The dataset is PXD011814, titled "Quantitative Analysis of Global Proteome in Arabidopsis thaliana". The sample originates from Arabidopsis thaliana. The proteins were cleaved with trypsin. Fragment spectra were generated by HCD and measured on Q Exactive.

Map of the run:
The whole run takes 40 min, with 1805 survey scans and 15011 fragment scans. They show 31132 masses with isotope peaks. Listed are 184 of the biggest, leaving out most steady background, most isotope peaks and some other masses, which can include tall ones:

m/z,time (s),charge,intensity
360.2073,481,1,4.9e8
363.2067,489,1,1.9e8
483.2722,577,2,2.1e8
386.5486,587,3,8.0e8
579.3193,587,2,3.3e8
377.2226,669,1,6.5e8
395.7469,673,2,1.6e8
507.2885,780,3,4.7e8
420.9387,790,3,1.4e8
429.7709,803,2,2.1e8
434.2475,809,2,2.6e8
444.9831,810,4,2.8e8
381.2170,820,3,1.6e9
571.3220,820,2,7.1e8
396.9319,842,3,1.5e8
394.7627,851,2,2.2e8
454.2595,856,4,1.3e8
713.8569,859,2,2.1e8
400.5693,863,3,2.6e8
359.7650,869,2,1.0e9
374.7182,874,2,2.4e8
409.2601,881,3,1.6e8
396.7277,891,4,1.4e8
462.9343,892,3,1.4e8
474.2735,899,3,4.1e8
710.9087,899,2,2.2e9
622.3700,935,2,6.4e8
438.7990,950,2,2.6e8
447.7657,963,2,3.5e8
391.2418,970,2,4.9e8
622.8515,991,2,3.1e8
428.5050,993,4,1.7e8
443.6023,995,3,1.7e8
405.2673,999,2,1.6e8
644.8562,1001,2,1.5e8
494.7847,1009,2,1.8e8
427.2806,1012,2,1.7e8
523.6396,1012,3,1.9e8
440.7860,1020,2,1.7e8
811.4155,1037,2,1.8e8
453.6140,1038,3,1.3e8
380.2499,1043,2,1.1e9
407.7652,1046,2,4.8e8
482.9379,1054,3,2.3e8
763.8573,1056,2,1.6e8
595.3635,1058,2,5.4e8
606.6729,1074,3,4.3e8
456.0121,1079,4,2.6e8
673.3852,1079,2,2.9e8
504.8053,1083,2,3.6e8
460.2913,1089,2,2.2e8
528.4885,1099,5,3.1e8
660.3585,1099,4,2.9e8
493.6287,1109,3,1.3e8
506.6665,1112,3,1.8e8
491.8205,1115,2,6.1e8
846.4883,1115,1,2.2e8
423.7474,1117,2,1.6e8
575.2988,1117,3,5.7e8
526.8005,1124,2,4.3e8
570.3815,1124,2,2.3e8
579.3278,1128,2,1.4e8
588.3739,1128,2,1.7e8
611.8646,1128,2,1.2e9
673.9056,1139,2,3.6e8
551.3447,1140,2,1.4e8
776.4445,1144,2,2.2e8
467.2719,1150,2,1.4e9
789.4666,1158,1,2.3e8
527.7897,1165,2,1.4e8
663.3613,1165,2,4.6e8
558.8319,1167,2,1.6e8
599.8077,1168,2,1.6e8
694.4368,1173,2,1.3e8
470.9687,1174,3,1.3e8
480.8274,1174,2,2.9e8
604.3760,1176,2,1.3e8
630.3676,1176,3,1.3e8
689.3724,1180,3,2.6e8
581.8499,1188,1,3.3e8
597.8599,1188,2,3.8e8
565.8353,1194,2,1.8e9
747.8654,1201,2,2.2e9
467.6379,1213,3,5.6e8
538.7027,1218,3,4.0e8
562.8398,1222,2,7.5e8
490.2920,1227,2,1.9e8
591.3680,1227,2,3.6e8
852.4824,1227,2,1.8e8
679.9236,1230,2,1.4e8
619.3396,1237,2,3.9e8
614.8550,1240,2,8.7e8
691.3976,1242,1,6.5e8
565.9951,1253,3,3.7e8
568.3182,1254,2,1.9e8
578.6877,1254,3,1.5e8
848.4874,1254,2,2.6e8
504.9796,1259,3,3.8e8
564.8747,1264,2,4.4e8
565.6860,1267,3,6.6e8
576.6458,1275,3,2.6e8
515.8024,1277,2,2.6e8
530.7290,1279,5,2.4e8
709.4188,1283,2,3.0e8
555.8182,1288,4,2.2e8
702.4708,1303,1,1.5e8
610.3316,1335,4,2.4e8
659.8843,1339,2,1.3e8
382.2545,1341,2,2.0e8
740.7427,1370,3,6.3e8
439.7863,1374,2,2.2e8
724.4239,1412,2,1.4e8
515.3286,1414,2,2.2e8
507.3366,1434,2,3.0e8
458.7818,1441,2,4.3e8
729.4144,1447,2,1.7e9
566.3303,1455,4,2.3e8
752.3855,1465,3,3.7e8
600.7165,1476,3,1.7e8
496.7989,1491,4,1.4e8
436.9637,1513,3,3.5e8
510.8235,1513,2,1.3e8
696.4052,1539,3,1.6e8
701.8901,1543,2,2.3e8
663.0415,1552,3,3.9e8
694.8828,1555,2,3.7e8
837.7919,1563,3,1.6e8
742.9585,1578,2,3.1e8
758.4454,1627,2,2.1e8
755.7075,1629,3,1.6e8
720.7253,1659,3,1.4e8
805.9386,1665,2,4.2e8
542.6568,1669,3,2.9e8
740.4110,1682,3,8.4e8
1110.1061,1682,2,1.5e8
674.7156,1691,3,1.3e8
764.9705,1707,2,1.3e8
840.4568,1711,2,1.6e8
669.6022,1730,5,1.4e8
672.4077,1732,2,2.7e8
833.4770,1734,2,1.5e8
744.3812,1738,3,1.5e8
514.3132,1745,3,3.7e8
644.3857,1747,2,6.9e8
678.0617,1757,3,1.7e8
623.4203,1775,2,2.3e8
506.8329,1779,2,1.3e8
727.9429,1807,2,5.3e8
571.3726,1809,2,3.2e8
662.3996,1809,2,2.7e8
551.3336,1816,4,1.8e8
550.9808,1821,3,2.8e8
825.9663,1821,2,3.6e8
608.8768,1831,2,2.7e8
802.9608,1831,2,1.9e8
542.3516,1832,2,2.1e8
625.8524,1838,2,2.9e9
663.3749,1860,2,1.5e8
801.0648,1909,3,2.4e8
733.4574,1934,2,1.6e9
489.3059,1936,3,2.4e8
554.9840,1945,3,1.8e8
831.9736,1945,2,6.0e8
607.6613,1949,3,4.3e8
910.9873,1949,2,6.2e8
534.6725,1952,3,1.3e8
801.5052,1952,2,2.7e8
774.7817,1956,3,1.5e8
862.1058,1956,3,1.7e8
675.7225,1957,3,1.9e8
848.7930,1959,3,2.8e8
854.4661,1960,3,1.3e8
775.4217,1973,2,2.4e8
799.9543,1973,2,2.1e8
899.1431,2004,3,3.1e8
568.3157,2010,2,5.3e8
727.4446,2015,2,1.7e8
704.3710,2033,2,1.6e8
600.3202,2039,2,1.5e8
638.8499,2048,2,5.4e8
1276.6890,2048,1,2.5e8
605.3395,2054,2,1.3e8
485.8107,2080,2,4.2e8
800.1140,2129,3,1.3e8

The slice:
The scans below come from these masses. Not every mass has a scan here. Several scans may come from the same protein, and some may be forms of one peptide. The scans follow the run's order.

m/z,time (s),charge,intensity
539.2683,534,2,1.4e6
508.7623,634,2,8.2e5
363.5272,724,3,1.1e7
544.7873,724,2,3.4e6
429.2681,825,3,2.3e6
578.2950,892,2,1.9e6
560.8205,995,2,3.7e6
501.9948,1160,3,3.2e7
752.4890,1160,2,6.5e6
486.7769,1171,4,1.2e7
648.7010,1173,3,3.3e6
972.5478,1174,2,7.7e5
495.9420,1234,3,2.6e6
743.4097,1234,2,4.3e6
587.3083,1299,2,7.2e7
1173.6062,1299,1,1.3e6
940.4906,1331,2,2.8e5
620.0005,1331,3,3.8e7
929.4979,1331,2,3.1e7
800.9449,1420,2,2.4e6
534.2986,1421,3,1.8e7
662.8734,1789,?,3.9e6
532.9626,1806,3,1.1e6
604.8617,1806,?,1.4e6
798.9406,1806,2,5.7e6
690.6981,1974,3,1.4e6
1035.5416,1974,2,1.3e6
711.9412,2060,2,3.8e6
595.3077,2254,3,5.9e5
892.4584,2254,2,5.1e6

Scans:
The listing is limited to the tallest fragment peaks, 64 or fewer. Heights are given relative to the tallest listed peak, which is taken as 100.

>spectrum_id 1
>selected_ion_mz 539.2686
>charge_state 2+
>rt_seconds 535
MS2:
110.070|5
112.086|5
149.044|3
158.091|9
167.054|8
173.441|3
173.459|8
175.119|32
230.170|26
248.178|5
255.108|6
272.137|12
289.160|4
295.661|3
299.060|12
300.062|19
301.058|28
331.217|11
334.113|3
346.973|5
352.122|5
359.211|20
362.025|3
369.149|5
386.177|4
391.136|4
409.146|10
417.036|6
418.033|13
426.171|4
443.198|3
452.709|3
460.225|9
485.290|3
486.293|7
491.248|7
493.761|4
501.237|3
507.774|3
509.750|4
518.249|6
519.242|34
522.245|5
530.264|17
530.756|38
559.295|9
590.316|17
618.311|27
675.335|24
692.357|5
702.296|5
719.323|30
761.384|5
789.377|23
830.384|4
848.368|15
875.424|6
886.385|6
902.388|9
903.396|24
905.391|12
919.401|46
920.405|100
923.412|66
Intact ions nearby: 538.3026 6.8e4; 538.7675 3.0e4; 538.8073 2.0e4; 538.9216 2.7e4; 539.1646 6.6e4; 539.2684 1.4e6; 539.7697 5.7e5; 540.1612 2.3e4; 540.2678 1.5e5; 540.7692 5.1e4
Annotated peaks: 175.12 (y1 +R) | 289.16 (y2 +N) | 460.23 (y4 +GN) | 559.30 (y5 +V) | 719.32 (y6 +C[Carbamidomethyl]) | 359.21 (b1 +[TMT6plex]-E) | 519.24 (b2 +C[Carbamidomethyl]) | 618.31 (b3 +V) | 675.34 (b4 +G) | 789.38 (b5 +N) | 158.09 (y1-NH3) | 272.14 (y2-NH3) | 386.18 (y3-NH3) | 443.20 (y4-NH3) | 702.30 (y6-NH3) | 501.24 (b2-H2O) | 886.39 (b6-NH3) | 331.22 (a1) | 491.25 (a2) | 590.32 (a3) | 761.38 (a5) | 530.26 (parent-H2O++) | 530.76 (parent-NH3++) | 112.09 (imm R-NH3) | 230.17 (intact tag)
What it could be:
1. [TMT6plex]-EC[Carbamidomethyl]VGNNR (confidence 99%)
Protein: 4-hydroxy-tetrahydrodipicolinate synthase 1, chloroplastic (DHDPS1, Q9LZX6)

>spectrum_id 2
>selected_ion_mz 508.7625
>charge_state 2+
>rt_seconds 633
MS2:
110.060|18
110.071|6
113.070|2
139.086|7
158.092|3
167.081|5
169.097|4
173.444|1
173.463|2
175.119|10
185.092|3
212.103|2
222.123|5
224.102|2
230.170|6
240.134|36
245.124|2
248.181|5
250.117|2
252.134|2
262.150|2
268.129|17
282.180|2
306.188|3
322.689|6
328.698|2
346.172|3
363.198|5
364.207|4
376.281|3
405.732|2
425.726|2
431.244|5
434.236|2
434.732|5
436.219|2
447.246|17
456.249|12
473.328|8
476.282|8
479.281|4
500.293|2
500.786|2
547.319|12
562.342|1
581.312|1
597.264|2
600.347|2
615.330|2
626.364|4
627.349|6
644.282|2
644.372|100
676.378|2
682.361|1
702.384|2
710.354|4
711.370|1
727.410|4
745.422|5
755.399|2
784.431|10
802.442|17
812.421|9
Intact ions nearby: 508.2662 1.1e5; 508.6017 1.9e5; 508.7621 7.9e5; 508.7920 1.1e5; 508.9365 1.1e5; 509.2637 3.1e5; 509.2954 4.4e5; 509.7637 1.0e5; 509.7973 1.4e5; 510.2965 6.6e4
Annotated peaks: nothing assigned
What it could be: unknown

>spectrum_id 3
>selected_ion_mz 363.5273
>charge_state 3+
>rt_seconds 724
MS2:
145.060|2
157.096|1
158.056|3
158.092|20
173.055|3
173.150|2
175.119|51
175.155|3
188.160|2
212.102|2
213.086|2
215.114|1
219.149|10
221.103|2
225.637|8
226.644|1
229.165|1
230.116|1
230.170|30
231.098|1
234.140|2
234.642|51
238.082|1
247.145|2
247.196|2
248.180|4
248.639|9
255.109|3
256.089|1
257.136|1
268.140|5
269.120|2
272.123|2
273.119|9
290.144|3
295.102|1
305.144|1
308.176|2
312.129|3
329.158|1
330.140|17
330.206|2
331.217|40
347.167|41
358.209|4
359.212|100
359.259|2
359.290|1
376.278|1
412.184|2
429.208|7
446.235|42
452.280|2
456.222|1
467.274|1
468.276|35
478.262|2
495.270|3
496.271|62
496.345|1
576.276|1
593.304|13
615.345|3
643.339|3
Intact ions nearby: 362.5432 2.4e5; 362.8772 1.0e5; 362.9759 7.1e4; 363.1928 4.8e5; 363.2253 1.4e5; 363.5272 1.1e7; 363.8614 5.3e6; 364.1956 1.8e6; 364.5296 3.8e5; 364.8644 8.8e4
Annotated peaks: 175.12 (y1 +R) | 290.14 (y2 +D) | 347.17 (y3 +G) | 446.24 (y4 +V) | 593.30 (y5 +F) | 359.21 (b1 +[TMT6plex]-E) | 496.27 (b2 +H) | 248.64 (b2++) | 643.34 (b3 +F) | 158.09 (y1-NH3) | 273.12 (y2-NH3) | 329.16 (y3-H2O) | 330.14 (y3-NH3) | 429.21 (y4-NH3) | 576.28 (y5-NH3) | 478.26 (b2-H2O) | 331.22 (a1) | 468.28 (a2) | 615.35 (a3) | 145.06 (int GD-CO) | 157.10 (int VG) | 173.06 (int GD) | 219.15 (int FV-CO) | 247.15 (int FV) | 272.12 (int VGD) | 230.17 (intact tag)
What it could be:
1. [TMT6plex]-EHFVGDR (confidence 99%)
Protein: 4-hydroxy-tetrahydrodipicolinate synthase 1, chloroplastic (DHDPS1, Q9LZX6)

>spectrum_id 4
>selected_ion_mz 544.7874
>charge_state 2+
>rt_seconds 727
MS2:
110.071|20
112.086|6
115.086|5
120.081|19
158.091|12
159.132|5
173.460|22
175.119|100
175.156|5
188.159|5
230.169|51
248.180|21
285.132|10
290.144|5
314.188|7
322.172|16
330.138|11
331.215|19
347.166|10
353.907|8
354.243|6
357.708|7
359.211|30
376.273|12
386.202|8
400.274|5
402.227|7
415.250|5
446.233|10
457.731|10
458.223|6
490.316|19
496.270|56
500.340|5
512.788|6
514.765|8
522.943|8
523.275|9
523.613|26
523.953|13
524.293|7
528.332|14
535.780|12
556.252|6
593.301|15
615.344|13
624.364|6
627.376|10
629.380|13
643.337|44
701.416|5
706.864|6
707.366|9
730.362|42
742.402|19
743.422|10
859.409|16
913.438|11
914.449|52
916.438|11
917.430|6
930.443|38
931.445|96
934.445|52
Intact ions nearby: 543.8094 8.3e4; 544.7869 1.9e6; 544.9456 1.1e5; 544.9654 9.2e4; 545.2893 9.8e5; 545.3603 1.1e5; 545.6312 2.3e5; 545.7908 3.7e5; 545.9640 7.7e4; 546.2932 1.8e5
The same neutral mass as scan 3, at another charge and at about the same time. Recurring here: that scan's b1, b2, b3, y1, y2, y3, y4 and y5.
Annotated peaks: 175.12 (y1 +R) | 290.14 (y2 +D) | 347.17 (y3 +G) | 446.23 (y4 +V) | 593.30 (y5 +F) | 730.36 (y6 +H) | 359.21 (b1 +[TMT6plex]-E) | 496.27 (b2 +H) | 643.34 (b3 +F) | 742.40 (b4 +V) | 914.45 (b6 +GD) | 457.73 (b6++) | 158.09 (y1-NH3) | 330.14 (y3-NH3) | 331.22 (a1) | 615.34 (a3) | 535.78 (parent-H2O++) | 285.13 (int HF) | 110.07 (imm H) | 112.09 (imm R-NH3) | 120.08 (imm F) | 230.17 (intact tag)
What it could be:
1. [TMT6plex]-EHFVGDR (confidence 99%)
Protein: 4-hydroxy-tetrahydrodipicolinate synthase 1, chloroplastic (DHDPS1, Q9LZX6)

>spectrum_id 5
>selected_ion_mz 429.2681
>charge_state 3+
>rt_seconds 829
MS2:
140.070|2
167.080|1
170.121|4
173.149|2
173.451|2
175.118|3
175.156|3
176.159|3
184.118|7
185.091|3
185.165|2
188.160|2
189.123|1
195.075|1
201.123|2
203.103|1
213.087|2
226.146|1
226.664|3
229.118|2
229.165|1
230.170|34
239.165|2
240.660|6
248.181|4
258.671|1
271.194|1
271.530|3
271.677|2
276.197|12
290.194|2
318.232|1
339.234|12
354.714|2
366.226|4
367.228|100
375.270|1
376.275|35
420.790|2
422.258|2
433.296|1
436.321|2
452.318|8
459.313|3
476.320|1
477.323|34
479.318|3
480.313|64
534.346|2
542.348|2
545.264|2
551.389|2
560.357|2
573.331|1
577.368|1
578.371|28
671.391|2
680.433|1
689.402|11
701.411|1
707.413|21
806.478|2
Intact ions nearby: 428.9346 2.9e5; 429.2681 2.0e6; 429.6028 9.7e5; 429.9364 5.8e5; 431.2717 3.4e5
Annotated peaks: 376.28 (y1 +K[TMT6plex]) | 477.32 (y2 +T) | 239.17 (y2++) | 578.37 (y3 +T) | 707.41 (y4 +E) | 806.48 (y5 +V) | 367.23 (b1 +[TMT6plex]-H) | 184.12 (b1++) | 480.31 (b2 +L) | 240.66 (b2++) | 290.19 (b3++ +V) | 354.71 (b4++ +E) | 459.31 (y2-H2O) | 560.36 (y3-H2O) | 689.40 (y4-H2O) | 339.23 (a1) | 452.32 (a2) | 551.39 (a3) | 185.09 (int TT-H2O) | 201.12 (int VE-CO) | 203.10 (int TT) | 229.12 (int VE) | 230.17 (intact tag)
What it could be:
1. [TMT6plex]-HLVETTK[TMT6plex] (confidence 50%)
2. [TMT6plex]-HIVETTK[TMT6plex] (confidence 50%)
I/L variants: identical fragment masses.
Protein: Cystathionine beta-lyase, chloroplastic (At3g57050, P53780)

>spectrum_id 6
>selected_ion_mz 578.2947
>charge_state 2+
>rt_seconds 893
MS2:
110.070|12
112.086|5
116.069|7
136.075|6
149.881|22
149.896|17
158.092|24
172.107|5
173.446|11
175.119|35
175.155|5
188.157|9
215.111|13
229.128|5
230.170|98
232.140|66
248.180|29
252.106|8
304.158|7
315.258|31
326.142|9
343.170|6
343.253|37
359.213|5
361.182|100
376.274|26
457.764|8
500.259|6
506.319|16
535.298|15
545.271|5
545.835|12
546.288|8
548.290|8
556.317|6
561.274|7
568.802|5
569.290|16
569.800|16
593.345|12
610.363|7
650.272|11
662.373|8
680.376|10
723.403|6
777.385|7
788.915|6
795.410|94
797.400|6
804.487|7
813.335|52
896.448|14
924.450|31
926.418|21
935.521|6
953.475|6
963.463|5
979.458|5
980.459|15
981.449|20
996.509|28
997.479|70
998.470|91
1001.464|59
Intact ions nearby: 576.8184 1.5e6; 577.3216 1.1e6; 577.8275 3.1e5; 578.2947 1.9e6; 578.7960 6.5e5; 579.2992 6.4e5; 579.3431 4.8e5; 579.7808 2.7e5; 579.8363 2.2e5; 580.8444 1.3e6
Annotated peaks: 175.12 (y1 +R) | 232.14 (y2 +G) | 361.18 (y3 +E) | 650.27 (y6 +SSD) | 813.34 (y7 +Y) | 343.25 (b1 +[TMT6plex]-I) | 506.32 (b2 +Y) | 593.35 (b3 +S) | 680.38 (b4 +S) | 795.41 (b5 +D) | 924.45 (b6 +E) | 158.09 (y1-NH3) | 215.11 (y2-NH3) | 343.17 (y3-H2O) | 662.37 (b4-H2O) | 963.46 (b7-H2O) | 315.26 (a1) | 896.45 (a6) | 569.29 (parent-H2O++) | 112.09 (imm R-NH3) | 136.08 (imm Y) | 230.17 (intact tag)
What it could be:
1. [TMT6plex]-IYSSDEGR (confidence 99%)
Protein: Inositol hexakisphosphate and diphosphoinositol-pentakisphosphate kinase VIP1 (VIP1, F4J8C6) (or a close relative)

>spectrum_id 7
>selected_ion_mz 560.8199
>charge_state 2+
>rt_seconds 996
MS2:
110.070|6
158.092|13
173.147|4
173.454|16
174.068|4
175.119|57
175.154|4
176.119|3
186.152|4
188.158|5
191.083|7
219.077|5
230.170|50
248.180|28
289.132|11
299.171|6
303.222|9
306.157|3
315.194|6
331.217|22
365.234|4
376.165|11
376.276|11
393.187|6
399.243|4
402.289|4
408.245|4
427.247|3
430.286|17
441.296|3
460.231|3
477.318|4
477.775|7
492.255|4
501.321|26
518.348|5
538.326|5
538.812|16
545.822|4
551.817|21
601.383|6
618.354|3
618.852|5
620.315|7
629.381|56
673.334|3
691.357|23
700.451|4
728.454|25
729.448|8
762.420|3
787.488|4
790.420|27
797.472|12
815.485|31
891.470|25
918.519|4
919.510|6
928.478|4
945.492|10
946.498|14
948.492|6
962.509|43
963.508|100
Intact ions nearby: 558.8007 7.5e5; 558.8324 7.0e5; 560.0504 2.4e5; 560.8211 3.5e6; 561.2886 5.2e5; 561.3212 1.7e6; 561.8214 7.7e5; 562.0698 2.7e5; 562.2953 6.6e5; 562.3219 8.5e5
Annotated peaks: 175.12 (y1 +R) | 306.16 (y2 +M) | 393.19 (y3 +S) | 492.26 (y4 +V) | 620.32 (y5 +Q) | 691.36 (y6 +A) | 790.42 (y7 +V) | 331.22 (b1 +[TMT6plex]-T) | 430.29 (b2 +V) | 501.32 (b3 +A) | 629.38 (b4 +Q) | 728.45 (b5 +V) | 815.49 (b6 +S) | 158.09 (y1-NH3) | 289.13 (y2-NH3) | 376.17 (y3-NH3) | 673.33 (y6-H2O) | 797.47 (b6-H2O) | 303.22 (a1) | 402.29 (a2) | 601.38 (a4) | 700.45 (a5) | 787.49 (a6) | 551.82 (parent-H2O++) | 191.08 (int SM-CO) | 219.08 (int SM) | 299.17 (int VAQ) | 230.17 (intact tag)
What it could be:
1. [TMT6plex]-TVAQVSMR (confidence 99%)
Protein: NADP-dependent oxidoreductase domain-containing protein (At1g59960, A0A654EL92)

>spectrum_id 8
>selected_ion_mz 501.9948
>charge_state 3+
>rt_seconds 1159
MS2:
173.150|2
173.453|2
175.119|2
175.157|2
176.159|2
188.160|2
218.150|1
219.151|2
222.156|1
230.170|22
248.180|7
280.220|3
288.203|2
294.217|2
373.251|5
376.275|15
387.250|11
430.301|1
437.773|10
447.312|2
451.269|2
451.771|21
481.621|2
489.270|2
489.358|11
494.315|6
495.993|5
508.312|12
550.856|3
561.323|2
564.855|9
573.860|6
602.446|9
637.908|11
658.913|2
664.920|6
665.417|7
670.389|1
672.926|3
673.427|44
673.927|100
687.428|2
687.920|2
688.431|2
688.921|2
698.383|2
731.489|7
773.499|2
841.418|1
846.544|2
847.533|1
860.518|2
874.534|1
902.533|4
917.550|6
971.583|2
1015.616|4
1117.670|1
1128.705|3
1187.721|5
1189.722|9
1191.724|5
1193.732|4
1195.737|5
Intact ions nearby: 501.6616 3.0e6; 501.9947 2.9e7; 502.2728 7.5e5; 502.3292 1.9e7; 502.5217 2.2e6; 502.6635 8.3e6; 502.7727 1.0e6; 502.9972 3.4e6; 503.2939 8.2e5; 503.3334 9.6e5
Annotated peaks: 376.28 (y1 +K[TMT6plex]) | 489.36 (y2 +L) | 602.45 (y3 +L) | 731.49 (y4 +E) | 860.52 (y5 +E) | 917.55 (y6 +G) | 294.22 (b1++ +[TMT6plex]-K[TMT6plex]) | 773.50 (b3 +GE) | 387.25 (b3++) | 902.53 (b4 +E) | 451.77 (b4++) | 1015.62 (b5 +L) | 508.31 (b5++) | 1128.71 (b6 +L) | 564.86 (b6++) | 874.53 (a4) | 495.99 (parent-H2O+++) | 230.17 (intact tag)
What it could be:
1. [TMT6plex]-K[TMT6plex]GEELLK[TMT6plex] (confidence 90%)
2. [TMT6plex]-K[TMT6plex]GEEILK[TMT6plex] (confidence 10%)
I/L variants: identical fragment masses.
Protein: Remorin (DBP, O80837)

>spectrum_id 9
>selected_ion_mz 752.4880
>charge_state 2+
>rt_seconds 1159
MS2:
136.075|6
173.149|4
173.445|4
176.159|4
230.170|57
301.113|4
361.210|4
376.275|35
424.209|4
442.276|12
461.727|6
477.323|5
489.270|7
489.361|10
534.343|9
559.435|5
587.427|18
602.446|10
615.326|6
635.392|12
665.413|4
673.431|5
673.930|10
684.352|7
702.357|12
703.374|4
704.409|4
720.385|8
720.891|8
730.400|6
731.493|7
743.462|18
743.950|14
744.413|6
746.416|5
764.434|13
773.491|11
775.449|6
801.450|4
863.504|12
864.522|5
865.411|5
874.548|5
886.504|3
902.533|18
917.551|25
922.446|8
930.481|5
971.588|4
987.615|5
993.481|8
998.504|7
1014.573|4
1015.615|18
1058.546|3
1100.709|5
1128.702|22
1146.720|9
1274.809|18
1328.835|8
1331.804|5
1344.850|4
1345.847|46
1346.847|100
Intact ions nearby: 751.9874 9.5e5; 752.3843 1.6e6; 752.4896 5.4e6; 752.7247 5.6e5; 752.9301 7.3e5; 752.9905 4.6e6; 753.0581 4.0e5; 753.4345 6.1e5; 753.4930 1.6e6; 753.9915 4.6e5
The same neutral mass as scan 8, at another charge and at about the same time. Recurring here: scan 8's b4, b5, b6, y1, y2, y3, y4 and y6.
Annotated peaks: 376.28 (y1 +K[TMT6plex]) | 489.36 (y2 +L) | 602.45 (y3 +L) | 731.49 (y4 +E) | 917.55 (y6 +GE) | 587.43 (b1 +[TMT6plex]-K[TMT6plex]) | 773.49 (b3 +GE) | 902.53 (b4 +E) | 1015.62 (b5 +L) | 1128.70 (b6 +L) | 559.44 (a1) | 1100.71 (a6) | 230.17 (intact tag)
What it could be:
1. [TMT6plex]-K[TMT6plex]GEELLK[TMT6plex] (confidence 85%)
2. [TMT6plex]-K[TMT6plex]GEEILK[TMT6plex] (confidence 10%)
I/L variants: identical fragment masses.
Protein: Remorin (DBP, O80837)

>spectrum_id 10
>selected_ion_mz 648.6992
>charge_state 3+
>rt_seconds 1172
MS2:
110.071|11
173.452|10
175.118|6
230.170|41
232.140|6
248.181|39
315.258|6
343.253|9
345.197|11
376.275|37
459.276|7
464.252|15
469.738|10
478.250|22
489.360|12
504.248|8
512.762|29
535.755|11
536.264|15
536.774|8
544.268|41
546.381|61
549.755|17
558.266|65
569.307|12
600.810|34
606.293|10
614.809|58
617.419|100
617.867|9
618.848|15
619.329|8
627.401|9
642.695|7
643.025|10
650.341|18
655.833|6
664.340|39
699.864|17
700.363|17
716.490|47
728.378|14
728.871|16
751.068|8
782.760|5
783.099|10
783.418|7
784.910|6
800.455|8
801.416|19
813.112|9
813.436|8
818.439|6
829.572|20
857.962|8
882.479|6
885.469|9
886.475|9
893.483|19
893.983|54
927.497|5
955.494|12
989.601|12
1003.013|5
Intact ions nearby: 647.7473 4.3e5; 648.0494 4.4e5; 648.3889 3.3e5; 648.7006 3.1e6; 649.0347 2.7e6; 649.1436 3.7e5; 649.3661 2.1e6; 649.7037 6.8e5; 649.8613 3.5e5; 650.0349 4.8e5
Annotated peaks: 376.28 (y1 +K[TMT6plex]) | 489.36 (y2 +L) | 546.38 (y3 +G) | 617.42 (y4 +A) | 716.49 (y5 +V) | 829.57 (y6 +L) | 989.60 (y7 +C[Carbamidomethyl]) | 800.46 (y12++) | 345.20 (b1 +[TMT6plex]-D) | 818.44 (b5) | 955.49 (b6 +H) | 478.25 (b6++) | 558.27 (b7++ +C[Carbamidomethyl]) | 614.81 (b8++ +L) | 664.34 (b9++ +V) | 699.86 (b10++ +A) | 728.38 (b11++ +G) | 784.91 (b12++ +L) | 801.42 (b5-NH3) | 469.74 (b6-NH3++) | 549.76 (b7-NH3++) | 606.29 (b8-NH3++) | 655.83 (b9-NH3++) | 927.50 (a6) | 642.70 (parent-H2O+++) | 643.03 (parent-NH3+++) | 110.07 (imm H) | 230.17 (intact tag) | 700.36 (b10++ isotope)
What it could be:
1. [TMT6plex]-DRPYGHC[Carbamidomethyl]LVAGLK[TMT6plex] (confidence 99%)
Protein: Large ribosomal subunit protein eL27x (RPL27C, P51419)

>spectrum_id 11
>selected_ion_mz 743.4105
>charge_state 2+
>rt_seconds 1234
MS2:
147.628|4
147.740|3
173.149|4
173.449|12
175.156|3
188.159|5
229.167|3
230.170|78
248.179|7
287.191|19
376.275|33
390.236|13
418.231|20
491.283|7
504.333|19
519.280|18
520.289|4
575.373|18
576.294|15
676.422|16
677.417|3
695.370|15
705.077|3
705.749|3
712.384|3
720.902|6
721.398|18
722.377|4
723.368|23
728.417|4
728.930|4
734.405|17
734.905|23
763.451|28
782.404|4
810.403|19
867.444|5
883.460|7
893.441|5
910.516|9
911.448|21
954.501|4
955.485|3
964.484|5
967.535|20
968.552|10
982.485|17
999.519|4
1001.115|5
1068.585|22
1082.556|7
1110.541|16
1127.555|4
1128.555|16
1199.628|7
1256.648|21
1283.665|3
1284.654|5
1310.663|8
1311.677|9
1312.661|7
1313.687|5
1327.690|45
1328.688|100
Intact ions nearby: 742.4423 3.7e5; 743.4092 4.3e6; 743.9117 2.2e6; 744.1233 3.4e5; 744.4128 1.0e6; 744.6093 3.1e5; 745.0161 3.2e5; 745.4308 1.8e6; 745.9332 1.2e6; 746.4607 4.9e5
Annotated peaks: 376.28 (y1 +K[TMT6plex]) | 504.33 (y2 +Q) | 575.37 (y3 +A) | 676.42 (y4 +T) | 763.45 (y5 +S) | 910.52 (y6 +F) | 967.54 (y7 +G) | 1068.59 (y8 +T) | 1199.63 (y9 +M) | 287.19 (b1 +[TMT6plex]-G) | 418.23 (b2 +M) | 519.28 (b3 +T) | 576.29 (b4 +G) | 723.37 (b5 +F) | 810.40 (b6 +S) | 911.45 (b7 +T) | 982.49 (b8 +A) | 1110.54 (b9 +Q) | 893.44 (b7-H2O) | 964.48 (b8-H2O) | 390.24 (a2) | 491.28 (a3) | 695.37 (a5) | 782.40 (a6) | 734.41 (parent-H2O++) | 230.17 (intact tag) | 734.91 (parent-H2O++ isotope)
What it could be:
1. [TMT6plex]-GMTGFSTAQK[TMT6plex] (confidence 99%)
Protein: Isovaleryl-CoA dehydrogenase, mitochondrial (IVD, Q9SWG0)

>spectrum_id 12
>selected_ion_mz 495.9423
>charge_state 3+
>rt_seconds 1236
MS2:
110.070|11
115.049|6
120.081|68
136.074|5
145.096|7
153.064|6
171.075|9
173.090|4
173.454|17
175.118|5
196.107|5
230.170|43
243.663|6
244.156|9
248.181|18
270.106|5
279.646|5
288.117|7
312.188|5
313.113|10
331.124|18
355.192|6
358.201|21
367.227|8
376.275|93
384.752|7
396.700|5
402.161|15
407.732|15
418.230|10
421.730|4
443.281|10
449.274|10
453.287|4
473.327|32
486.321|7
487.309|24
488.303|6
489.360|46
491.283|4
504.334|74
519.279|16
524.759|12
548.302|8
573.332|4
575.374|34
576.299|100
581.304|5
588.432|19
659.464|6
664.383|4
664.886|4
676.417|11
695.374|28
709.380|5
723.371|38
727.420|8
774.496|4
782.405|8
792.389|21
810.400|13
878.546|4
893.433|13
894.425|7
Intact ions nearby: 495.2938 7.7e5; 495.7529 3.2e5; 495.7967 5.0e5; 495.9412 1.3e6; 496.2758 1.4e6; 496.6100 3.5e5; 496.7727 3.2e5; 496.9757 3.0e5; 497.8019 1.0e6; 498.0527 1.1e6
The same neutral mass as scan 11, at another charge and at about the same time. Shared peaks include that scan's b3, b4, b5, b6, y1, y2, y3 and y4.
Annotated peaks: 376.28 (y1 +K[TMT6plex]) | 504.33 (y2 +Q) | 575.37 (y3 +A) | 676.42 (y4 +T) | 418.23 (b2 +[TMT6plex]-GM) | 519.28 (b3 +T) | 576.30 (b4 +G) | 723.37 (b5 +F) | 810.40 (b6 +S) | 486.32 (y2-H2O) | 487.31 (y2-NH3) | 244.16 (y2-NH3++) | 792.39 (b6-H2O) | 893.43 (b7-H2O) | 491.28 (a3) | 548.30 (a4) | 695.37 (a5) | 782.41 (a6) | 145.10 (int TA-CO) | 173.09 (int TA) | 120.08 (imm F) | 230.17 (intact tag)
What it could be:
1. [TMT6plex]-GMTGFSTAQK[TMT6plex] (confidence 99%)
Protein: Isovaleryl-CoA dehydrogenase, mitochondrial (IVD, Q9SWG0)

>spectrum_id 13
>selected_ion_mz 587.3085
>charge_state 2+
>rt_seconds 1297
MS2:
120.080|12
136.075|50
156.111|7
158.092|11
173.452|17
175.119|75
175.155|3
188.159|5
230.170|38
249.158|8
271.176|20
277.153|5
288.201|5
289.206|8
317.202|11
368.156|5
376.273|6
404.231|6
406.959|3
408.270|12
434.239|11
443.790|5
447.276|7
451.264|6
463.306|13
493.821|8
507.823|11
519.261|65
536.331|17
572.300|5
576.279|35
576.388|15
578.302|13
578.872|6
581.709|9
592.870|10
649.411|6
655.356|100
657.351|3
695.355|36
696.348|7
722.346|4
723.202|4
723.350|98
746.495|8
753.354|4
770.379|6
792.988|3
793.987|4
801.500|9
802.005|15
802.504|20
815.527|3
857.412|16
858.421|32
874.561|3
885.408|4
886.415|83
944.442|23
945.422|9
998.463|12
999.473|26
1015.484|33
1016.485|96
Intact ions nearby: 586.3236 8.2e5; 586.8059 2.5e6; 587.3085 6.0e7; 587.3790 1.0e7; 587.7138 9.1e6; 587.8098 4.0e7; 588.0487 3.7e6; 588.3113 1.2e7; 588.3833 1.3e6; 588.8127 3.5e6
Annotated peaks: 175.12 (y1 +R) | 288.20 (y2 +I) | 451.26 (y3 +Y) | 655.36 (y5 +GF) | 770.38 (y6 +D) | 857.41 (y7 +S) | 317.20 (b1 +[TMT6plex]-S) | 404.23 (b2 +S) | 519.26 (b3 +D) | 576.28 (b4 +G) | 723.35 (b5 +F) | 886.42 (b6 +Y) | 158.09 (y1-NH3) | 271.18 (y2-NH3) | 434.24 (y3-NH3) | 753.35 (y6-NH3) | 289.21 (a1) | 695.36 (a5) | 858.42 (a6) | 578.30 (parent-H2O++) | 249.16 (int YI-CO) | 277.15 (int YI) | 120.08 (imm F) | 136.08 (imm Y) | 230.17 (intact tag)
What it could be:
1. [TMT6plex]-SSDGFYIR (confidence 99%)
Protein: Glucose-1-phosphate adenylyltransferase large subunit 1, chloroplastic (ADG2, P55229)

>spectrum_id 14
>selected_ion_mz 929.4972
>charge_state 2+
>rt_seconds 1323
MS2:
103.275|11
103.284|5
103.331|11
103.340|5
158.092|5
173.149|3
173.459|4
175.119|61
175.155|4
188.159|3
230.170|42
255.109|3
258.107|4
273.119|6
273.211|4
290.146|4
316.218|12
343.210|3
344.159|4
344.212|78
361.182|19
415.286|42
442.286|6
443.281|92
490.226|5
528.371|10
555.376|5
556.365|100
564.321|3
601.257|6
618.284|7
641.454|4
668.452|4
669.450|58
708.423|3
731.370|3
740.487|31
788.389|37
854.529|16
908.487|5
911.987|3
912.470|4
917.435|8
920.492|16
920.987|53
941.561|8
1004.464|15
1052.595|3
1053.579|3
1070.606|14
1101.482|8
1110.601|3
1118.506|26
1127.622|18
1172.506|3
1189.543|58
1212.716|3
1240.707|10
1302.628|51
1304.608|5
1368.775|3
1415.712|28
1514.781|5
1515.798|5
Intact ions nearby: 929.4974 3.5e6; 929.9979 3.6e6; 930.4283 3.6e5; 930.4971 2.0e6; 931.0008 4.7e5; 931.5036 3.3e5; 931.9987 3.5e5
Annotated peaks: 175.12 (y1 +R) | 290.15 (y2 +D) | 361.18 (y3 +A) | 490.23 (y4 +E) | 618.28 (y5 +Q) | 731.37 (y6 +I) | 788.39 (y7 +G) | 917.44 (y8 +E) | 1004.46 (y9 +S) | 1118.51 (y10 +N) | 1189.54 (y11 +A) | 1302.63 (y12 +I) | 1415.71 (y13 +I) | 1514.78 (y14 +V) | 344.21 (b1 +[TMT6plex]-N) | 443.28 (b2 +V) | 556.37 (b3 +I) | 669.45 (b4 +I) | 740.49 (b5 +A) | 854.53 (b6 +N) | 941.56 (b7 +S) | 1070.61 (b8 +E) | 1127.62 (b9 +G) | 1240.71 (b10 +I) | 1368.78 (b11 +Q) | 158.09 (y1-NH3) | 273.12 (y2-NH3) | 344.16 (y3-NH3) | 601.26 (y5-NH3) | 1101.48 (y10-NH3) | 1052.60 (b8-H2O) | 1053.58 (b8-NH3) | 1110.60 (b9-NH3) | 316.22 (a1) | 415.29 (a2) | 528.37 (a3) | 641.45 (a4) | 1212.72 (a10) | 920.49 (parent-H2O++) | 920.99 (parent-NH3++) | 258.11 (int QE) | 230.17 (intact tag) | 1515.80 (y14 isotope)
What it could be:
1. [TMT6plex]-NVIIANSEGIQEADR (confidence 99%)
Protein: Glucose-1-phosphate adenylyltransferase large subunit 1, chloroplastic (ADG2, P55229)

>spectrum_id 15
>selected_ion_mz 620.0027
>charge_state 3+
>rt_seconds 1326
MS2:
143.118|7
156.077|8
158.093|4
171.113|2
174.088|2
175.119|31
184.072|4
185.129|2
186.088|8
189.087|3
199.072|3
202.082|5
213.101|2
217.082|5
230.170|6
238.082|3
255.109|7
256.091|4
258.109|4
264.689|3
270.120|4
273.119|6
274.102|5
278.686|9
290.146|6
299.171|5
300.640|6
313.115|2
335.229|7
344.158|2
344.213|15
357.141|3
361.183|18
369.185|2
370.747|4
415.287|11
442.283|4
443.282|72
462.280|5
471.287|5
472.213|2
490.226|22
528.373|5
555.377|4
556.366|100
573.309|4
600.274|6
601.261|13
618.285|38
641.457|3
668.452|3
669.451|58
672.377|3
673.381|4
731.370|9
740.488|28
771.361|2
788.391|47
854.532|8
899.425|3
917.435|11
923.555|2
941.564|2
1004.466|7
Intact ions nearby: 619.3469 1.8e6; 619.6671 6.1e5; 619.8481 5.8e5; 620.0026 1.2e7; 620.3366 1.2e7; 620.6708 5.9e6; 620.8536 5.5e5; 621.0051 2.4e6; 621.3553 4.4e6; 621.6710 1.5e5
The same neutral mass as scan 14, in a different charge state and at about the same time. Recurring here: that scan's y2, y3, y4, y5, y6, y7, y8 and y9.
Annotated peaks: 175.12 (y1 +R) | 290.15 (y2 +D) | 361.18 (y3 +A) | 490.23 (y4 +E) | 618.29 (y5 +Q) | 731.37 (y6 +I) | 788.39 (y7 +G) | 917.44 (y8 +E) | 1004.47 (y9 +S) | 344.21 (b1 +[TMT6plex]-N) | 443.28 (b2 +V) | 556.37 (b3 +I) | 669.45 (b4 +I) | 740.49 (b5 +A) | 854.53 (b6 +N) | 941.56 (b7 +S) | 158.09 (y1-NH3) | 273.12 (y2-NH3) | 344.16 (y3-NH3) | 472.21 (y4-H2O) | 600.27 (y5-H2O) | 601.26 (y5-NH3) | 300.64 (y5-H2O++) | 771.36 (y7-NH3) | 899.43 (y8-H2O) | 923.56 (b7-H2O) | 415.29 (a2) | 528.37 (a3) | 641.46 (a4) | 143.12 (int GI-CO) | 171.11 (int GI) | 174.09 (int NS-CO) | 184.07 (int NS-H2O) | 185.13 (int IA) | 186.09 (int AN) | 189.09 (int SE-CO) | 199.07 (int SE-H2O) | 202.08 (int NS) | 217.08 (int SE) | 256.09 (int SEG-H2O) | 258.11 (int QE) | 274.10 (int SEG) | 299.17 (int IAN) | 230.17 (intact tag)
What it could be:
1. [TMT6plex]-NVIIANSEGIQEADR (confidence 99%)
Protein: Glucose-1-phosphate adenylyltransferase large subunit 1, chloroplastic (ADG2, P55229)

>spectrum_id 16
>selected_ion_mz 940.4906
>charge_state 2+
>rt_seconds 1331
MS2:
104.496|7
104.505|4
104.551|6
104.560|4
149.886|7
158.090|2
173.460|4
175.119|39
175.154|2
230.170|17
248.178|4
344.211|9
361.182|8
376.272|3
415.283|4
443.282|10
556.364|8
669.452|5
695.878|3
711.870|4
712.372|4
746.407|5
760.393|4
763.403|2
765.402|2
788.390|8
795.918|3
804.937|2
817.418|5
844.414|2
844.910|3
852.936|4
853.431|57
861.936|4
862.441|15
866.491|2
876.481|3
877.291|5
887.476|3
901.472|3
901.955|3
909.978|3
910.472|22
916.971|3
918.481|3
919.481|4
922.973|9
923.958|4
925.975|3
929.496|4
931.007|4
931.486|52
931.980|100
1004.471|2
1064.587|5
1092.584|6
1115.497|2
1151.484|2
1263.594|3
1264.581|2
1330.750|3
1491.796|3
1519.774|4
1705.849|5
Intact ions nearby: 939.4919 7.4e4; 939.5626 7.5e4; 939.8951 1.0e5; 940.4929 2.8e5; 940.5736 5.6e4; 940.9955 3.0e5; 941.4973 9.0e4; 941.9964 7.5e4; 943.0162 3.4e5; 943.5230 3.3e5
Against scan 15, the neutral mass is about 21.98 Da heavier. Recurring here: that scan's b1, b2, b3, b4, y1, y3 and y7.
Annotated peaks: 175.12 (y1 +R) | 361.18 (y3 +AD) | 788.39 (y7) | 344.21 (b1 +[TMT6plex]-N) | 443.28 (b2 +V) | 556.36 (b3 +I) | 669.45 (b4 +I) | 1092.58 (b8) | 1519.77 (b12) | 1705.85 (b14 +AD) | 158.09 (y1-NH3) | 415.28 (a2) | 1064.59 (a8) | 1491.80 (a12) | 931.49 (parent-H2O++) | 931.98 (parent-NH3++) | 230.17 (intact tag)
What it could be:
1. [TMT6plex]-NVIIANSEGIQEADR and a sodium ion in place of a proton (+21.982 Da), position not fixed by the fragments (confidence 90%)
Protein: Glucose-1-phosphate adenylyltransferase large subunit 1, chloroplastic (ADG2, P55229)

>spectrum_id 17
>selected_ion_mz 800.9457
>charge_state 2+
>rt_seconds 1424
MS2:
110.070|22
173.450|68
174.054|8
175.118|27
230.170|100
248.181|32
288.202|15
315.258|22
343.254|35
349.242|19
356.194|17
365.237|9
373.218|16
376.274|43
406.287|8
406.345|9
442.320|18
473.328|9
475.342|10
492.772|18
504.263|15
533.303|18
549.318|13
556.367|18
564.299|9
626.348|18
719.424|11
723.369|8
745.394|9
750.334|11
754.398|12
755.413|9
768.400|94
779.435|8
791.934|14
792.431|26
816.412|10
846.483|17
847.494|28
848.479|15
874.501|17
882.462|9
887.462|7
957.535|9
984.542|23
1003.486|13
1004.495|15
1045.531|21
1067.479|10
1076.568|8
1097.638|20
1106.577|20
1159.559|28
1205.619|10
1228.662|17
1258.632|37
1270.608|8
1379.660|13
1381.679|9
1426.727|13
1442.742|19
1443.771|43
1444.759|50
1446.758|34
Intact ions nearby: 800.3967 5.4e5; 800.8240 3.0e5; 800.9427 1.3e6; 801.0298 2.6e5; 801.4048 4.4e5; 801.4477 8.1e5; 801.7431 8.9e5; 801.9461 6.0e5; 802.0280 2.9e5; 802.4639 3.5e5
Annotated peaks: 175.12 (y1 +R) | 373.22 (y3 +PT) | 504.26 (y4 +M) | 754.40 (y6 +HL) | 882.46 (y7 +Q) | 1045.53 (y8 +Y) | 1159.56 (y9 +N) | 1258.63 (y10 +V) | 343.25 (b1 +[TMT6plex]-L) | 442.32 (b2 +V) | 556.37 (b3 +N) | 719.42 (b4 +Y) | 847.49 (b5 +Q) | 984.54 (b6 +H) | 492.77 (b6++) | 1097.64 (b7 +L) | 549.32 (b7++) | 1228.66 (b8 +M) | 356.19 (y3-NH3) | 315.26 (a1) | 791.93 (parent-H2O++) | 792.43 (parent-NH3++) | 110.07 (imm H) | 230.17 (intact tag)
What it could be:
1. [TMT6plex]-LVNYQHLMPTR (confidence 99%)
Protein: Large ribosomal subunit protein eL27x (RPL27C, P51419) (or a close relative)

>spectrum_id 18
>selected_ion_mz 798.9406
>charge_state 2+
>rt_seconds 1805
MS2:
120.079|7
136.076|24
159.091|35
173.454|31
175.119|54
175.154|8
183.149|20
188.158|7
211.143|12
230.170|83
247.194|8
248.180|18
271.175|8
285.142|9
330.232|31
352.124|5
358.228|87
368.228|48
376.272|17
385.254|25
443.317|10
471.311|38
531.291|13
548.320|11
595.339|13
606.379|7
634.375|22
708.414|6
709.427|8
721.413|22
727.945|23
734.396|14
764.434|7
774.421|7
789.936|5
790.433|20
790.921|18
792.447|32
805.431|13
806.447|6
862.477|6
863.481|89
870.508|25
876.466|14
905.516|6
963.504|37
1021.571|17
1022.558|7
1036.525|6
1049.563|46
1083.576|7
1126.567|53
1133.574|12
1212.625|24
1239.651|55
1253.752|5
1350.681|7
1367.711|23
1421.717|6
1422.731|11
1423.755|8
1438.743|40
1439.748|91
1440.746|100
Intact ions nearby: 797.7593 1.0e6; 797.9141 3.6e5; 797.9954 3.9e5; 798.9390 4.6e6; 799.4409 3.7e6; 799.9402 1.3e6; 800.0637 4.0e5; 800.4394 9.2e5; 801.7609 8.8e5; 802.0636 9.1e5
Annotated peaks: 175.12 (y1 +R) | 385.25 (y3 +PI) | 548.32 (y4 +Y) | 734.40 (y5 +W) | 805.43 (y6 +A) | 876.47 (y7 +A) | 963.50 (y8 +S) | 1126.57 (y9 +Y) | 1239.65 (y10 +L) | 358.23 (b1 +[TMT6plex]-Q) | 471.31 (b2 +L) | 634.38 (b3 +Y) | 721.41 (b4 +S) | 792.45 (b5 +A) | 863.48 (b6 +A) | 1049.56 (b7 +W) | 1212.63 (b8 +Y) | 271.18 (y2-NH3) | 368.23 (y3-NH3) | 531.29 (y4-NH3) | 330.23 (a1) | 443.32 (a2) | 606.38 (a3) | 1021.57 (a7) | 789.94 (parent-H2O++) | 790.43 (parent-NH3++) | 183.15 (int PI-CO) | 211.14 (int PI) | 136.08 (imm Y) | 159.09 (imm W) | 230.17 (intact tag)
What it could be:
1. [TMT6plex]-QLYSAAWYPIR (confidence 99%)
Protein: F9D12.8 protein (F9D12.8, O81493)

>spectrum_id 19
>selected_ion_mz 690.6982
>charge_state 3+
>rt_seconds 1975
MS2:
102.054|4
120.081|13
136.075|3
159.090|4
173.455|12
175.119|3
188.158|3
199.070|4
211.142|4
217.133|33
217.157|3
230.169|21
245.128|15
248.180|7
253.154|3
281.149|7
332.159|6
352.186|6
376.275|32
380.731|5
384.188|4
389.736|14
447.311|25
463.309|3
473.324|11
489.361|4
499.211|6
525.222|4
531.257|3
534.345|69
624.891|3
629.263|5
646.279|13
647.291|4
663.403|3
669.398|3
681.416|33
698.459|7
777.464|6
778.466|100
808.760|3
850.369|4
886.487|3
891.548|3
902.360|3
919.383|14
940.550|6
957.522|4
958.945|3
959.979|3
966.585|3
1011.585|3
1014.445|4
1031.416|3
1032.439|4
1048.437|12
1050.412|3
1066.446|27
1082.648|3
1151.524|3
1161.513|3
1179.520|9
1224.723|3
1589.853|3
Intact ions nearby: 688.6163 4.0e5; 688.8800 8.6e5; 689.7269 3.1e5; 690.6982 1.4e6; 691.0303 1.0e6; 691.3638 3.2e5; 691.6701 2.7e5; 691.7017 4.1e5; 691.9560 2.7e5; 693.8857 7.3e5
Annotated peaks: 376.28 (y1 +K[TMT6plex]) | 447.31 (y2 +A) | 534.35 (y3 +S) | 681.42 (y4 +F) | 778.47 (y5 +P) | 389.74 (y5++) | 891.55 (y6 +I) | 245.13 (b2 +FP) | 531.26 (b5 +TAN) | 646.28 (b6 +D) | 850.37 (b8 +FG) | 1066.45 (b10 +SE) | 1179.52 (b11 +I) | 663.40 (y4-H2O) | 380.73 (y5-H2O++) | 629.26 (b6-NH3) | 919.38 (b9-H2O) | 1048.44 (b10-H2O) | 1161.51 (b11-H2O) | 217.13 (a2) | 211.14 (int IP) | 332.16 (int PFS) | 384.19 (int PTAN) | 499.21 (int PTAND) | 102.05 (imm E) | 120.08 (imm F) | 230.17 (intact tag)
What it could be:
1. FPTANDFGSEIIPFSAK[TMT6plex] (confidence 99%)
Protein: Glucose-1-phosphate adenylyltransferase large subunit 1, chloroplastic (ADG2, P55229)

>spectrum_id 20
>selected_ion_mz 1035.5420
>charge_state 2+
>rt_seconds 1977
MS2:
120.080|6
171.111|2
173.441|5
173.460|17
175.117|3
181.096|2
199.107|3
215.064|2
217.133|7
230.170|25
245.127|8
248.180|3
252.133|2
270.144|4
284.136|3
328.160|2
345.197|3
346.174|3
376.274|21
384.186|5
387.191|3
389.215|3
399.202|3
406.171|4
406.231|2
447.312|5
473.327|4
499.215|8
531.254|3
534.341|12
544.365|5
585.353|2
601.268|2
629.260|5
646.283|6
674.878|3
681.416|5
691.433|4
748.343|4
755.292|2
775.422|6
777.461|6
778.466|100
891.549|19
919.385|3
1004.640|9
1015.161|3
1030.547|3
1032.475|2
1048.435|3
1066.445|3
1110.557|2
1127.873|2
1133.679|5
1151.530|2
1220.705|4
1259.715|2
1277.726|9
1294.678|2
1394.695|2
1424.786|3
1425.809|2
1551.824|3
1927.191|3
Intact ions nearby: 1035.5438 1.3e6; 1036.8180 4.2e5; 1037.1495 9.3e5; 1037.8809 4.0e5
Same neutral mass as scan 19, at another charge and at about the same time. The peaks in common include scan 19's b6, b10, y1, y2, y3, y4, y5 and y6.
Annotated peaks: 376.27 (y1 +K[TMT6plex]) | 447.31 (y2 +A) | 534.34 (y3 +S) | 681.42 (y4 +F) | 778.47 (y5 +P) | 891.55 (y6 +I) | 1004.64 (y7 +I) | 1133.68 (y8 +E) | 1220.71 (y9 +S) | 1277.73 (y10 +G) | 1424.79 (y11 +F) | 245.13 (b2 +FP) | 346.17 (b3 +T) | 531.25 (b5 +AN) | 646.28 (b6 +D) | 1066.45 (b10) | 1259.72 (y10-H2O) | 328.16 (b3-H2O) | 399.20 (b4-H2O) | 629.26 (b6-NH3) | 919.39 (b9-H2O) | 1048.44 (b10-H2O) | 217.13 (a2) | 171.11 (int PT-CO) | 181.10 (int PT-H2O) | 199.11 (int PT) | 252.13 (int PTA-H2O) | 270.14 (int PTA) | 384.19 (int PTAN) | 499.22 (int PTAND) | 120.08 (imm F) | 230.17 (intact tag)
What it could be:
1. FPTANDFGSEIIPFSAK[TMT6plex] (confidence 99%)
Protein: Glucose-1-phosphate adenylyltransferase large subunit 1, chloroplastic (ADG2, P55229)

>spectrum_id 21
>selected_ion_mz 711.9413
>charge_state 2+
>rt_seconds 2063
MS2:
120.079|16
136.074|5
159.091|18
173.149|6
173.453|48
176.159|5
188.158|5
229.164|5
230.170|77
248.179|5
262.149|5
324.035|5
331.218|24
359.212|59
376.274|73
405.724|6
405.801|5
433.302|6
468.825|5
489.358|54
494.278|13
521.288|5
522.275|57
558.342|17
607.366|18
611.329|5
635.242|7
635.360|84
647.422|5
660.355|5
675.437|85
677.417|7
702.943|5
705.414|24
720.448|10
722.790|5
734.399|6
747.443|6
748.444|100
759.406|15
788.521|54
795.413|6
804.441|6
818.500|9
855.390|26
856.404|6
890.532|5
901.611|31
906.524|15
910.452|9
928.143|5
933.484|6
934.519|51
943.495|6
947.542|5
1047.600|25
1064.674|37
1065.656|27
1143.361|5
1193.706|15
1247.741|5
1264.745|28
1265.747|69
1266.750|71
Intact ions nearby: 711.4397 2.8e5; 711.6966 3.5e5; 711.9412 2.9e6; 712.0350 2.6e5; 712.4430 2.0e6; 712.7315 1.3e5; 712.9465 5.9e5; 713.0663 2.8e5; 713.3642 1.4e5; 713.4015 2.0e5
Annotated peaks: 376.27 (y1 +K[TMT6plex]) | 489.36 (y2 +L) | 675.44 (y3 +W) | 788.52 (y4 +L) | 901.61 (y5 +L) | 1064.67 (y6 +Y) | 359.21 (b1 +[TMT6plex]-E) | 522.28 (b2 +Y) | 635.36 (b3 +L) | 748.44 (b4 +L) | 934.52 (b5 +W) | 1047.60 (b6 +L) | 331.22 (a1) | 494.28 (a2) | 607.37 (a3) | 720.45 (a4) | 906.52 (a5) | 136.07 (imm Y) | 159.09 (imm W) | 230.17 (intact tag)
What it could be:
1. [TMT6plex]-EYLLWLK[TMT6plex] (confidence 99%)
Protein: hypothetical protein (AT9943_LOCUS13719, A0A7G2EXP0)

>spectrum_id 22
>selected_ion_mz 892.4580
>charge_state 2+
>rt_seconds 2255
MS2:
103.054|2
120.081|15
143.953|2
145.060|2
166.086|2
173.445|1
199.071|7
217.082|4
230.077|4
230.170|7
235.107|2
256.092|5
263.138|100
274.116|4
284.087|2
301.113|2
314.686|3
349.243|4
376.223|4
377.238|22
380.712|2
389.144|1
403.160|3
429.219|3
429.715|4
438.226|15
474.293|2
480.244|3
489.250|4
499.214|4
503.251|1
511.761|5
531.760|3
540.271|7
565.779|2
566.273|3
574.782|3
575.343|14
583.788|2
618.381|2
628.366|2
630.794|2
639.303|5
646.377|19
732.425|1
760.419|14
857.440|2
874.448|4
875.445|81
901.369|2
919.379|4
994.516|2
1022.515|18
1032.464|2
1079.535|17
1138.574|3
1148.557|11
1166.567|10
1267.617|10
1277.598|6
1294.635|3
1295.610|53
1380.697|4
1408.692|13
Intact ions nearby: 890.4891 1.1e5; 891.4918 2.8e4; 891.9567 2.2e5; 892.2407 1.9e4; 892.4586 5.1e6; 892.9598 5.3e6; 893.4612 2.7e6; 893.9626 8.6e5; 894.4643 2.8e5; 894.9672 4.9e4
Annotated peaks: 166.09 (y1 +F) | 263.14 (y2 +P) | 376.22 (y3 +I) | 377.24 (b1 +[TMT6plex]-F) | 474.29 (b2 +P) | 575.34 (b3 +T) | 646.38 (b4 +A) | 760.42 (b5 +N) | 875.45 (b6 +D) | 1022.52 (b7 +F) | 1079.54 (b8 +G) | 1166.57 (b9 +S) | 1295.61 (b10 +E) | 1408.69 (b11 +I) | 628.37 (b4-H2O) | 857.44 (b6-H2O) | 1148.56 (b9-H2O) | 1277.60 (b10-H2O) | 349.24 (a1) | 618.38 (a4) | 732.43 (a5) | 994.52 (a7) | 1138.57 (a9) | 1267.62 (a10) | 1380.70 (a11) | 145.06 (int GS) | 199.07 (int SE-H2O) | 217.08 (int SE) | 230.08 (int ND) | 301.11 (int AND) | 499.21 (int PTAND) | 120.08 (imm F) | 230.17 (intact tag)
What it could be:
1. [TMT6plex]-FPTANDFGSEIIPF (confidence 99%)
Protein: Glucose-1-phosphate adenylyltransferase large subunit 1, chloroplastic (ADG2, P55229)

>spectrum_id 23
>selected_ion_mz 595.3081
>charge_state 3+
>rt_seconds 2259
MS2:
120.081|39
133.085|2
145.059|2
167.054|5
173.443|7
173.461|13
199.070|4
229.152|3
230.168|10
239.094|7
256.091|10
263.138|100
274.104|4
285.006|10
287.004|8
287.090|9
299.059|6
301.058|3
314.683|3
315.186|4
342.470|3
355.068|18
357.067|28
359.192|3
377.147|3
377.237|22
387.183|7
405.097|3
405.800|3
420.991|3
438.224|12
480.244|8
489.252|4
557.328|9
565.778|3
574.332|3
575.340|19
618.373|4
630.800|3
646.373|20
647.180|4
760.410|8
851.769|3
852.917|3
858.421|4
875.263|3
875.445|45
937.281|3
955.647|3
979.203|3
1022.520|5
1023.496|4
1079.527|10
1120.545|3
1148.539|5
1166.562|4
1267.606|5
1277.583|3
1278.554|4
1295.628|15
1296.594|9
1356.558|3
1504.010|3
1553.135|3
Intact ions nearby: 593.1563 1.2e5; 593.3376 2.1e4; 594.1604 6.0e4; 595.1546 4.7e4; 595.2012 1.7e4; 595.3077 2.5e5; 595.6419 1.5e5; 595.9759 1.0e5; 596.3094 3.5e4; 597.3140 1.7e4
Same neutral mass as scan 22, in a different charge state and at about the same time. The peaks in common include that scan's b4, b5, b6, b7, b8, b9, b10 and y2.
Annotated peaks: 263.14 (y2 +PF) | 377.24 (b1 +[TMT6plex]-F) | 575.34 (b3 +PT) | 646.37 (b4 +A) | 760.41 (b5 +N) | 875.45 (b6 +D) | 1022.52 (b7 +F) | 1079.53 (b8 +G) | 1166.56 (b9 +S) | 1295.63 (b10 +E) | 1120.55 (y10-H2O) | 557.33 (b3-H2O) | 858.42 (b6-NH3) | 1148.54 (b9-H2O) | 1277.58 (b10-H2O) | 1267.61 (a10) | 145.06 (int GS) | 256.09 (int GSE-H2O) | 274.10 (int GSE) | 377.15 (int NDF) | 387.18 (int GSEI) | 120.08 (imm F) | 230.17 (intact tag)
What it could be:
1. [TMT6plex]-FPTANDFGSEIIPF (confidence 99%)
Protein: Glucose-1-phosphate adenylyltransferase large subunit 1, chloroplastic (ADG2, P55229)

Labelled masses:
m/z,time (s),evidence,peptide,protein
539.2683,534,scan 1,[TMT6plex]-EC[Carbamidomethyl]VGNNR,DHDPS1
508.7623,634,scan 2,unknown,-
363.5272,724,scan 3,[TMT6plex]-EHFVGDR,DHDPS1
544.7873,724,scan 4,[TMT6plex]-EHFVGDR,DHDPS1
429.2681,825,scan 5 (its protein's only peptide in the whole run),[TMT6plex]-HLVETTK[TMT6plex] (I or L uncertain),At3g57050 (rests on one peptide)
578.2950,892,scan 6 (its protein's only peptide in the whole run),[TMT6plex]-IYSSDEGR,VIP1 (or a close relative) (rests on one peptide)
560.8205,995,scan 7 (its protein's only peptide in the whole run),[TMT6plex]-TVAQVSMR,NADP-dependent oxidoreductase domain-containing protein (A0A654EL92) (rests on one peptide)
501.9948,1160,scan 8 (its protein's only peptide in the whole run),[TMT6plex]-K[TMT6plex]GEELLK[TMT6plex],DBP (rests on one peptide)
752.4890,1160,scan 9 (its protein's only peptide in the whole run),[TMT6plex]-K[TMT6plex]GEELLK[TMT6plex],DBP (rests on one peptide)
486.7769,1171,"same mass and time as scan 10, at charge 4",[TMT6plex]-DRPYGHC[Carbamidomethyl]LVAGLK[TMT6plex],RPL27C
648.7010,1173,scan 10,[TMT6plex]-DRPYGHC[Carbamidomethyl]LVAGLK[TMT6plex],RPL27C
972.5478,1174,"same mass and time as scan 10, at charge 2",[TMT6plex]-DRPYGHC[Carbamidomethyl]LVAGLK[TMT6plex],RPL27C
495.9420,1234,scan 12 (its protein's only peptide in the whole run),[TMT6plex]-GMTGFSTAQK[TMT6plex],IVD (rests on one peptide)
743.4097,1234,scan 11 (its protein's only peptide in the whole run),[TMT6plex]-GMTGFSTAQK[TMT6plex],IVD (rests on one peptide)
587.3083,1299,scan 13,[TMT6plex]-SSDGFYIR,ADG2
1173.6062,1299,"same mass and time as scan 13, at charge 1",[TMT6plex]-SSDGFYIR,ADG2
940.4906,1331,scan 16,"[TMT6plex]-NVIIANSEGIQEADR plus a sodium ion in place of a proton (+21.982 Da), site not determined",ADG2
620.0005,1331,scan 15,[TMT6plex]-NVIIANSEGIQEADR,ADG2
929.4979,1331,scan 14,[TMT6plex]-NVIIANSEGIQEADR,ADG2
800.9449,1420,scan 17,[TMT6plex]-LVNYQHLMPTR,RPL27C (or a close relative)
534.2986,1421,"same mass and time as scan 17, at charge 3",[TMT6plex]-LVNYQHLMPTR,RPL27C (or a close relative)
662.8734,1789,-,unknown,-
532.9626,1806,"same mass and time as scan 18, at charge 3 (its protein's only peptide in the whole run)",[TMT6plex]-QLYSAAWYPIR,F9D12.8 (rests on one peptide)
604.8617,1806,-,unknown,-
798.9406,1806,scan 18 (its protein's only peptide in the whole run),[TMT6plex]-QLYSAAWYPIR,F9D12.8 (rests on one peptide)
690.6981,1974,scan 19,FPTANDFGSEIIPFSAK[TMT6plex],ADG2
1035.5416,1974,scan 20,FPTANDFGSEIIPFSAK[TMT6plex],ADG2
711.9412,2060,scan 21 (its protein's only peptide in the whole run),[TMT6plex]-EYLLWLK[TMT6plex],hypothetical protein (A0A7G2EXP0) (rests on one peptide)
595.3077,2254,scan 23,[TMT6plex]-FPTANDFGSEIIPF,ADG2
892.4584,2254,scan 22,[TMT6plex]-FPTANDFGSEIIPF,ADG2

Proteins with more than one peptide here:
- Scans 1, 3 and 4: 2 peptides of 4-hydroxy-tetrahydrodipicolinate synthase 1, chloroplastic (DHDPS1, Q9LZX6). These scans cover residues 223-229 and 343-349 of its 365 residues.
- Scans 10 and 17: 2 peptides of Large ribosomal subunit protein eL27x (RPL27C, P51419). These scans cover residues 35-47 and 74-84 of its 135 residues. 1 of the peptides could also come from a close relative.
- Scans 13, 14, 15, 16, 19, 20, 22 and 23: 4 peptides of Glucose-1-phosphate adenylyltransferase large subunit 1, chloroplastic (ADG2, P55229). These scans cover residues 321-337 and 482-504 of its 522 residues.